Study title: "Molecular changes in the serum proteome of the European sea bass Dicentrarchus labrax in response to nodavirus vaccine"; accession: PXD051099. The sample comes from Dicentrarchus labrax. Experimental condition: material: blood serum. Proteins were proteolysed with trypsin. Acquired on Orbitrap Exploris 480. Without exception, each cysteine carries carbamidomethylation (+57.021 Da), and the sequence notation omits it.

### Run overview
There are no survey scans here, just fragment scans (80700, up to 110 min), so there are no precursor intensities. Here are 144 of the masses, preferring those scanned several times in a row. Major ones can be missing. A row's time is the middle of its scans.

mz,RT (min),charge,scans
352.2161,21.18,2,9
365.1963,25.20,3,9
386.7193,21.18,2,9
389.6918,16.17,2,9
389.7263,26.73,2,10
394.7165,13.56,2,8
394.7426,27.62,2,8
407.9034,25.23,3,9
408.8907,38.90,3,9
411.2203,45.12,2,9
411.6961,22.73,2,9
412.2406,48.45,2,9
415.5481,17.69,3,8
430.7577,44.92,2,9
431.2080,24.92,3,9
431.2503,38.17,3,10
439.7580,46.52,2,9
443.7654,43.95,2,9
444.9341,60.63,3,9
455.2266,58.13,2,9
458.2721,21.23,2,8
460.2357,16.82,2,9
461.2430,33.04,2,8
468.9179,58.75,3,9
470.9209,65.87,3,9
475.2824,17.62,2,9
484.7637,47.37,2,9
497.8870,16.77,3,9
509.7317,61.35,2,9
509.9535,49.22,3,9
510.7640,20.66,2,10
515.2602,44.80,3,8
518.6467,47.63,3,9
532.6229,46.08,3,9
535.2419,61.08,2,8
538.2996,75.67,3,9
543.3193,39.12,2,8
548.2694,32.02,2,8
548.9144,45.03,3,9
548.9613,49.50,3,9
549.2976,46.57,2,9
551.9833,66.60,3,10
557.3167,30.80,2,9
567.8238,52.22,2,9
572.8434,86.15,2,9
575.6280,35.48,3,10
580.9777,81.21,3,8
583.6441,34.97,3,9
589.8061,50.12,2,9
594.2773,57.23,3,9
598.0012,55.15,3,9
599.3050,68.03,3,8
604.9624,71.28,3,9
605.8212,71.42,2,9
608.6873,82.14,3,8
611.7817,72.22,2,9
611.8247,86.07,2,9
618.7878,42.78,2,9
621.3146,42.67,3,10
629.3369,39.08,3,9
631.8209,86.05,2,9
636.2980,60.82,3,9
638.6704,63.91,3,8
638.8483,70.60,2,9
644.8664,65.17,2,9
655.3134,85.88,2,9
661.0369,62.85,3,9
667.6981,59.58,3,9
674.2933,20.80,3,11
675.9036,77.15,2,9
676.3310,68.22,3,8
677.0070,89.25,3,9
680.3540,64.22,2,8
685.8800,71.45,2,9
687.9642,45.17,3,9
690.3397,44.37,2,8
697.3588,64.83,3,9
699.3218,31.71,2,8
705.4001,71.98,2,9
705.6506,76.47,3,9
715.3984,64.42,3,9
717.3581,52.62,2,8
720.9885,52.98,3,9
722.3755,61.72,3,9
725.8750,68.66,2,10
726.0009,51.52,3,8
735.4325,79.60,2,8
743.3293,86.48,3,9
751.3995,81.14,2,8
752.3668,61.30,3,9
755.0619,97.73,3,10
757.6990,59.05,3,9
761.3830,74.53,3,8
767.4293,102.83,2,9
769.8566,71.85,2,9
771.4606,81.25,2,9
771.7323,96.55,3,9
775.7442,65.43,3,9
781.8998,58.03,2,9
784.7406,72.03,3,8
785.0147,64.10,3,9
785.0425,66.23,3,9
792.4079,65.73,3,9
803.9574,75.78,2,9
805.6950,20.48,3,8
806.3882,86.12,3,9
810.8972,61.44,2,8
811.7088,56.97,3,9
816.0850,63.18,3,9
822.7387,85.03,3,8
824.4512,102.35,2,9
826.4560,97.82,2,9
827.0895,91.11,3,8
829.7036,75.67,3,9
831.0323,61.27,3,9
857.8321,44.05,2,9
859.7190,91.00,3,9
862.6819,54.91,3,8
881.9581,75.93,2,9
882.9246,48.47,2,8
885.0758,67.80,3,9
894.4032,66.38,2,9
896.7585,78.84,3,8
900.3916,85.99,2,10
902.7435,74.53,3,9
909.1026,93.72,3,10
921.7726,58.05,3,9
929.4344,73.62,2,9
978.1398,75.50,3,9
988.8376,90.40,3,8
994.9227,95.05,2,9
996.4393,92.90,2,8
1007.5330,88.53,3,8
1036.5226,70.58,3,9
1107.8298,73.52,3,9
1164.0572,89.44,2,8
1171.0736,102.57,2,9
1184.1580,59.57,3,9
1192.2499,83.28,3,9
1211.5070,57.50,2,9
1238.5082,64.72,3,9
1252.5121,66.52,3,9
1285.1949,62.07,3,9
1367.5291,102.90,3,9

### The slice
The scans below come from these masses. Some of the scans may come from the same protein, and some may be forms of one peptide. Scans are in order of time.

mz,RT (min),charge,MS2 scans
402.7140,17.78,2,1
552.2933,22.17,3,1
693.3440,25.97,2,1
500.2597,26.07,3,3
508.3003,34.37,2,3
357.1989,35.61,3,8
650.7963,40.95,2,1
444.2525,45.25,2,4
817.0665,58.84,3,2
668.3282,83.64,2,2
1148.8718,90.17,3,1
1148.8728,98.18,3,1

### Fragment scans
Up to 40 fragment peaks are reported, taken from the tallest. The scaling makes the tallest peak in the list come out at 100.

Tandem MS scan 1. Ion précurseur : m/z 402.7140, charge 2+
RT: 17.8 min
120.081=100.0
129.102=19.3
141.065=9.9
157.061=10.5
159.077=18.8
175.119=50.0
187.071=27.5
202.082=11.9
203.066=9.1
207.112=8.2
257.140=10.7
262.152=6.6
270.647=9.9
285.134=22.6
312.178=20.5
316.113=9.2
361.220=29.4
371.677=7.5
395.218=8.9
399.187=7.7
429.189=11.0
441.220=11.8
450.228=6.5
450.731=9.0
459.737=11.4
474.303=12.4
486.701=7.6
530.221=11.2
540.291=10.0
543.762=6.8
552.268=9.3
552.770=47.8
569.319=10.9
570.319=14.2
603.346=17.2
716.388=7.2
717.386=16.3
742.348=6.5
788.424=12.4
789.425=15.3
Leading candidate: SNEIVSR
Assignment confidence: 99%
Source protein: Complement component c3-1 (C3, F8R8R0)
What each peak is: 175.119 (y1), 202.082 (b2), 262.152 (y2), 361.220 (y3), 474.303 (y4), 603.346 (y5), 717.386 (y6)

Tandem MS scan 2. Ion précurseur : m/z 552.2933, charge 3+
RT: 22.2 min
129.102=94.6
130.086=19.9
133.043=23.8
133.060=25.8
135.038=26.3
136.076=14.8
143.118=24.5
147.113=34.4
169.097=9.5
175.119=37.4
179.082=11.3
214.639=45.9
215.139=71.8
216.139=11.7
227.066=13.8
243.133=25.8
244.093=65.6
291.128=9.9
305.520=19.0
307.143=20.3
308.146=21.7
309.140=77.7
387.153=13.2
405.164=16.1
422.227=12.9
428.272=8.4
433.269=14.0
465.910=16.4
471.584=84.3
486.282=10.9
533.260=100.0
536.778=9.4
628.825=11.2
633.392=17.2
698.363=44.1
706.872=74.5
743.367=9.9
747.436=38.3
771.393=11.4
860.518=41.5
Leading candidate: LEPSRPAPSYEPRR
Assignment confidence: 90%
Source protein: Complement component c3-1 (C3, F8R8R0)
What each peak is: 136.076 (Y immonium), 175.119 (y1), 214.639 (y3++), 215.139 (a2), 243.133 (b2), 428.272 (y3), 471.584 (y12+++), 536.778 (y9++), 698.363 (y12-NH3++), 706.872 (y12++), 771.393 (y13++)

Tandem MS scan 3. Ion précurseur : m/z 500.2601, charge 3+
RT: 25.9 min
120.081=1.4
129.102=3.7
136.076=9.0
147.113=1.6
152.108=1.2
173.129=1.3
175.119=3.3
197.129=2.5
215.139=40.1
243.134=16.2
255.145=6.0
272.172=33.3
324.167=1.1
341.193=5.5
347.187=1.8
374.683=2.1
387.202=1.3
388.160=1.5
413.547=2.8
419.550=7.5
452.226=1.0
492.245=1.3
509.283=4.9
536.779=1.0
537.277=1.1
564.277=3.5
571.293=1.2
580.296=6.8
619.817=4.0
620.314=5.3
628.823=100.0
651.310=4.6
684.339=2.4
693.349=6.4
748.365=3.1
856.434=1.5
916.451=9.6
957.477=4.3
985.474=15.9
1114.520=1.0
Relative to scan 2, the neutral mass is about 156.10 Da lighter. The peaks in common include scan 2's b2 and y1. Moved by the same mass, divided by the ion's charge: scan 2's y3 to 272.172 (y2 here), y12++ to 628.823 (y11++ here), y12+++ to 419.550 (y11+++ here), y13++ to 693.349 (y12++ here).
Leading candidate: LEPSRPAPSYEPR
Assignment confidence: 99%
Source protein: Complement component c3-1 (C3, F8R8R0)
What each peak is: 136.076 (Y immonium), 175.119 (y1), 215.139 (a2), 243.134 (b2), 255.145 (y2-NH3), 272.172 (y2), 341.193 (int(PSR)), 374.683 (y6++), 387.202 (y10+++), 419.550 (y11+++), 509.283 (int(PSRPA)), 536.779 (y9++), 537.277 (y9++ isotope), 564.277 (y4), 571.293 (y10-H2O++), 580.296 (y10++), 619.817 (y11-H2O++), 620.314 (y11-NH3++), 628.823 (y11++), 651.310 (y5), 684.339 (y12-H2O++), 693.349 (y12++), 748.365 (y6), 916.451 (y8)

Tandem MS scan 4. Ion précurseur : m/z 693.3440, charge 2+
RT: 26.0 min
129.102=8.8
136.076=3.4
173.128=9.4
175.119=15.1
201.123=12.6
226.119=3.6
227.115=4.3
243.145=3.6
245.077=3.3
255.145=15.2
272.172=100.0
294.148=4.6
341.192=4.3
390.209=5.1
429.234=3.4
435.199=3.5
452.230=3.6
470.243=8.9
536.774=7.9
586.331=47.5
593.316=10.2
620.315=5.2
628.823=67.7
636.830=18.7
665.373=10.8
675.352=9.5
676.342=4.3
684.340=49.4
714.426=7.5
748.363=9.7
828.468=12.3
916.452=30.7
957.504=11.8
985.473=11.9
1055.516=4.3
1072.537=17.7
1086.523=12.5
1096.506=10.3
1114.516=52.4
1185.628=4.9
Against scan 3, this peptide measures about 113.09 Da lighter. Recurring here: scan 3's y1, y2, y6, y8 and y11++.
Leading candidate: EPSRPAPSYEPR
Assignment confidence: 99%
Source protein: Complement component c3-1 (C3, F8R8R0)
What each peak is: 136.076 (Y immonium), 175.119 (y1), 255.145 (y2-NH3), 272.172 (y2), 341.192 (int(PSR)), 620.315 (b6-H2O), 628.823 (y11++), 684.340 (prec-H2O++), 748.363 (y6), 916.452 (y8), 985.473 (b9), 1086.523 (a10), 1096.506 (b10-H2O), 1114.516 (b10)

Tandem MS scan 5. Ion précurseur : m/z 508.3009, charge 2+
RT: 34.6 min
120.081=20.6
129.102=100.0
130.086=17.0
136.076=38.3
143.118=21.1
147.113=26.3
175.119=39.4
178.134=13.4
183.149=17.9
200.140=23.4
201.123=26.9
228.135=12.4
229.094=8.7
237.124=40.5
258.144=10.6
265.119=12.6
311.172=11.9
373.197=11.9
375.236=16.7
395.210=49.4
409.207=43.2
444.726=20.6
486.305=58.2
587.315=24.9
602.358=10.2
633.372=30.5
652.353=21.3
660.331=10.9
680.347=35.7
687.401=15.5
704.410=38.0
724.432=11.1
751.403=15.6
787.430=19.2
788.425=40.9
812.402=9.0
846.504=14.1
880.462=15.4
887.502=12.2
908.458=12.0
Leading candidate: KVWDIVQK
Assignment confidence: 90%
Source protein: Complement component c3-1 (C3, F8R8R0)
What each peak is: 129.102 (y1-H2O), 130.086 (y1-NH3), 147.113 (y1), 258.144 (y2-NH3), 602.358 (y5), 788.425 (y6), 887.502 (y7)

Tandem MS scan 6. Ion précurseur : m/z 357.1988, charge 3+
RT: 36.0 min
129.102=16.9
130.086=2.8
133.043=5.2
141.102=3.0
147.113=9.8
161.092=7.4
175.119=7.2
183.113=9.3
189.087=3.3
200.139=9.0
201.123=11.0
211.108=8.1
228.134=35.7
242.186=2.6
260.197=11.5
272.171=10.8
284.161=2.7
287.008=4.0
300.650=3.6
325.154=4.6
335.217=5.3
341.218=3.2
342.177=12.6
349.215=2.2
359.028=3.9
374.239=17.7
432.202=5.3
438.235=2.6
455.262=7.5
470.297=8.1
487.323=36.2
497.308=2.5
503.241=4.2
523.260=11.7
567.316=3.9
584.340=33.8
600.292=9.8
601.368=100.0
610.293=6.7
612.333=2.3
Leading candidate: DIKLPACPR
Assignment confidence: 99%
Source protein: Complement component c3-1 (C3, F8R8R0)
What each peak is: 133.043 (C(cam) immonium), 175.119 (y1), 201.123 (a2), 211.108 (b2-H2O), 272.171 (y2), 300.650 (y5++), 432.202 (y3), 470.297 (b4), 503.241 (y4), 600.292 (y5)

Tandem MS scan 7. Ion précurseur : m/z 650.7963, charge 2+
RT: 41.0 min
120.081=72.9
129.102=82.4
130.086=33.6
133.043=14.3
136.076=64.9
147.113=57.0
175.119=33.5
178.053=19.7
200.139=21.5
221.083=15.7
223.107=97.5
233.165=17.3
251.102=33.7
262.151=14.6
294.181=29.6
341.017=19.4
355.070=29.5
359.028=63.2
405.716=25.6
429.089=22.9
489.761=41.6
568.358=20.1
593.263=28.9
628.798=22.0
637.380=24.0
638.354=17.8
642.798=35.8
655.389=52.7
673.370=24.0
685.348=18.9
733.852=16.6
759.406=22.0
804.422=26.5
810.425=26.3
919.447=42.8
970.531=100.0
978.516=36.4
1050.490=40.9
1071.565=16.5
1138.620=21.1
Leading candidate: SYMDSNEIVSR
Assignment confidence: 99%
Source protein: Complement component c3-1 (C3, F8R8R0)
What each peak is: 136.076 (Y immonium), 175.119 (y1), 223.107 (a2), 251.102 (b2), 262.151 (y2), 804.422 (y7), 919.447 (y8), 1050.490 (y9)

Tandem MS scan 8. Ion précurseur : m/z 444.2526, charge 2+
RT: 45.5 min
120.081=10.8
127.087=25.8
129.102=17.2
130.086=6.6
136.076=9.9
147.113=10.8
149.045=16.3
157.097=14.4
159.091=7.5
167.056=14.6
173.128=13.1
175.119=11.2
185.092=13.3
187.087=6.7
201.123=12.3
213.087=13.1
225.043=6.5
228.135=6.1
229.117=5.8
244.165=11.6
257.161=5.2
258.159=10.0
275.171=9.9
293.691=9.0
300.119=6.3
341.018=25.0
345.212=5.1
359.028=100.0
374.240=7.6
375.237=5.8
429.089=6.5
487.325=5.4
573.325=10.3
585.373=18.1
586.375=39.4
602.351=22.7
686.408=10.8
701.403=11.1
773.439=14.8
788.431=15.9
Against scan 5, this peptide measures about 128.10 Da lighter. The peaks in common include scan 5's y1, y5 and y6.
Leading candidate: VWDIVQK
Assignment confidence: 99%
Source protein: Complement component c3-1 (C3, F8R8R0)
What each peak is: 129.102 (y1-H2O), 130.086 (y1-NH3), 147.113 (y1), 159.091 (W immonium), 244.165 (y4++), 257.161 (y2-H2O), 258.159 (a2), 275.171 (y2), 374.240 (y3), 487.325 (y4), 602.351 (y5), 788.431 (y6)
Looks chimeric with: LSIIDTPK, 2+, precursor 443.77. Ions: 201.123 (b2), 345.212 (y3), 573.325 (y5), 686.408 (y6), 773.439 (y7)

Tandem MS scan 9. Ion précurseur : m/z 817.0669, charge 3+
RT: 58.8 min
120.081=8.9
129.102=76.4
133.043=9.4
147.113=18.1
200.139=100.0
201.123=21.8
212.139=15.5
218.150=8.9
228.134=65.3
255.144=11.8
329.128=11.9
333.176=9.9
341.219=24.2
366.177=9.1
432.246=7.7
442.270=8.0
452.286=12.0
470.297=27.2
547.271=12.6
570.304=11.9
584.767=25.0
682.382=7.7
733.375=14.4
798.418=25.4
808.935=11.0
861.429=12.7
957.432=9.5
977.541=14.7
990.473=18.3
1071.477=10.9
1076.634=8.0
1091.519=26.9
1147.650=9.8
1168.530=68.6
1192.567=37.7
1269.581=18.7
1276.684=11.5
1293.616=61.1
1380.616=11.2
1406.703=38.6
Leading candidate: DIKLPACPRQ(deam)TPNCDTTSFVK
Assignment confidence: 85%
Close rivals: DIKLPACPRQTPNCDTTSFVK isolated at M+1 - 5%
Source protein: Complement component c3-1 (C3, F8R8R0)
What each peak is for the first candidate: 120.081 (F immonium), 129.102 (y1-H2O), 133.043 (C(cam) immonium), 147.113 (y1), 201.123 (a2), 329.128 (int(PAC)), 333.176 (y6-NH3++), 452.286 (b4-H2O), 470.297 (b4), 584.767 (y10++), 682.382 (y6), 798.418 (b7), 957.432 (y8), 1071.477 (y9), 1168.530 (y10), 1269.581 (y11), 1380.616 (y12-H2O)

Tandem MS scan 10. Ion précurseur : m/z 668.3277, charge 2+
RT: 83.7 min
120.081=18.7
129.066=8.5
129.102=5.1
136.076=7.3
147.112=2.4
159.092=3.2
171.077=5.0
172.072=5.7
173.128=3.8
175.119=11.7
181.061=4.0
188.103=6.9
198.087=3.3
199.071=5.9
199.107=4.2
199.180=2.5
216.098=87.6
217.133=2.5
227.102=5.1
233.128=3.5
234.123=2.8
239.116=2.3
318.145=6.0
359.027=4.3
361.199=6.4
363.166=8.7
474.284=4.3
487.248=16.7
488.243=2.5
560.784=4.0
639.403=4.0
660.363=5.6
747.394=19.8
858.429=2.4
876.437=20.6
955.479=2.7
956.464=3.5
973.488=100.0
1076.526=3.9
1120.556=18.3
Leading candidate: TNFPESWLWR
Assignment confidence: 99%
Source protein: Complement component c3-1 (C3, F8R8R0)
What each peak is: 120.081 (F immonium), 159.092 (W immonium), 175.119 (y1), 188.103 (a2), 198.087 (b2-H2O), 199.071 (b2-NH3), 199.107 (int(PE-CO)), 216.098 (b2), 227.102 (int(PE)), 361.199 (y2), 363.166 (b3), 474.284 (y3), 487.248 (y7++), 560.784 (y8++), 660.363 (y4), 747.394 (y5), 858.429 (y6-H2O), 876.437 (y6), 955.479 (y7-H2O), 956.464 (y7-NH3), 973.488 (y7), 1120.556 (y8)

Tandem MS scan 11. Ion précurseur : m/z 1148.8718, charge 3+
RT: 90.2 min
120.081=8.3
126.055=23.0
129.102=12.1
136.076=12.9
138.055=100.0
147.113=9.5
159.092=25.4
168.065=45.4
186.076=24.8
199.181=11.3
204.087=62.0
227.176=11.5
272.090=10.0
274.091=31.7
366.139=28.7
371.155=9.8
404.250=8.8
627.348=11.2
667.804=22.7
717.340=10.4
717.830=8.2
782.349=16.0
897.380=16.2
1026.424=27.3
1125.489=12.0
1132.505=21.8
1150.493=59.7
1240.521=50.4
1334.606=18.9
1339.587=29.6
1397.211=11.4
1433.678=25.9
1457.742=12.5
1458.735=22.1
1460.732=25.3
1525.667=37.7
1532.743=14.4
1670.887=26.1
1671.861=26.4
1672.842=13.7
Leading candidate: ILAYYHTN(deam)NNEVVSDSVWVDVKDSCMGSLK
Assignment confidence: 35%
Close rivals: ILAYYHTNN(deam)NEVVSDSVWVDVKDSCMGSLK - 30%; ILAYYHTNNN(deam)EVVSDSVWVDVKDSCMGSLK - 20%; other - 15%
Source protein: Complement component c3-1 (C3, F8R8R0)
What each peak is for the first candidate: 129.102 (y1-H2O), 136.076 (Y immonium), 147.113 (y1), 159.092 (W immonium), 199.181 (a2), 227.176 (b2), 404.250 (y4), 667.804 (b11++), 717.340 (b12++), 782.349 (y7), 897.380 (y8), 1334.606 (b11), 1433.678 (b12), 1532.743 (b13)

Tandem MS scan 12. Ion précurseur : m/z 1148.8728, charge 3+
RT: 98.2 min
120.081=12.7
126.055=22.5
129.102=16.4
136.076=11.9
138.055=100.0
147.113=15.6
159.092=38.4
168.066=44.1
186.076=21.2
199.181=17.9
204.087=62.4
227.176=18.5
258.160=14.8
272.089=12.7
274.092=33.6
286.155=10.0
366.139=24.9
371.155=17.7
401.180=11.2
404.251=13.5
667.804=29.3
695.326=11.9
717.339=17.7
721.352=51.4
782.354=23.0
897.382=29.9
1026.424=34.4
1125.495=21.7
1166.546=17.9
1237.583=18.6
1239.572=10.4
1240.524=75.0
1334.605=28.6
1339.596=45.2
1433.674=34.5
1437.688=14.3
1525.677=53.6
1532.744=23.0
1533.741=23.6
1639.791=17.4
Leading candidate: ILAYYHTN(deam)NNEVVSDSVWVDVKDSCMGSLK
Assignment confidence: 35%
Close rivals: ILAYYHTNN(deam)NEVVSDSVWVDVKDSCMGSLK - 30%; ILAYYHTNNN(deam)EVVSDSVWVDVKDSCMGSLK - 20%; other - 15%
Source protein: Complement component c3-1 (C3, F8R8R0)
What each peak is for the first candidate: 129.102 (y1-H2O), 136.076 (Y immonium), 147.113 (y1), 159.092 (W immonium), 199.181 (a2), 227.176 (b2), 401.180 (int(WVD)), 404.251 (y4), 667.804 (b11++), 695.326 (y6), 717.339 (b12++), 782.354 (y7), 897.382 (y8), 1239.572 (y11), 1334.605 (b11), 1433.674 (b12), 1532.744 (b13), 1533.741 (b13 isotope)

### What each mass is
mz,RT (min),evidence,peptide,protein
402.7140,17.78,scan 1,SNEIVSR,Complement component c3-1 (F8R8R0)
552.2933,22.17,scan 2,LEPSRPAPSYEPRR,Complement component c3-1 (F8R8R0)
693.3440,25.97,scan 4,EPSRPAPSYEPR,Complement component c3-1 (F8R8R0)
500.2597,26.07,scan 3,LEPSRPAPSYEPR,Complement component c3-1 (F8R8R0)
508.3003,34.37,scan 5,KVWDIVQK,Complement component c3-1 (F8R8R0)
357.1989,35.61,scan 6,DIKLPACPR,Complement component c3-1 (F8R8R0)
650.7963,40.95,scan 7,SYMDSNEIVSR,Complement component c3-1 (F8R8R0)
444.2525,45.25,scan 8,VWDIVQK,Complement component c3-1 (F8R8R0)
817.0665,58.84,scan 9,DIKLPACPRQ(deam)TPNCDTTSFVK,Complement component c3-1 (F8R8R0)
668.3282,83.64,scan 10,TNFPESWLWR,Complement component c3-1 (F8R8R0)
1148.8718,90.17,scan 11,ILAYYHTN(deam)NNEVVSDSVWVDVKDSCMGSLK (site uncertain),Complement component c3-1 (F8R8R0)
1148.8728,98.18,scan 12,ILAYYHTN(deam)NNEVVSDSVWVDVKDSCMGSLK (site uncertain),Complement component c3-1 (F8R8R0)

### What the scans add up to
- Scans 1, 2, 3, 4, 5, 6, 7, 8, 9, 10, 11 and 12: 11 peptides of Complement component c3-1 (C3, F8R8R0). These scans cover residues 526-569, 606-613 and 741-782 of its 1653 residues.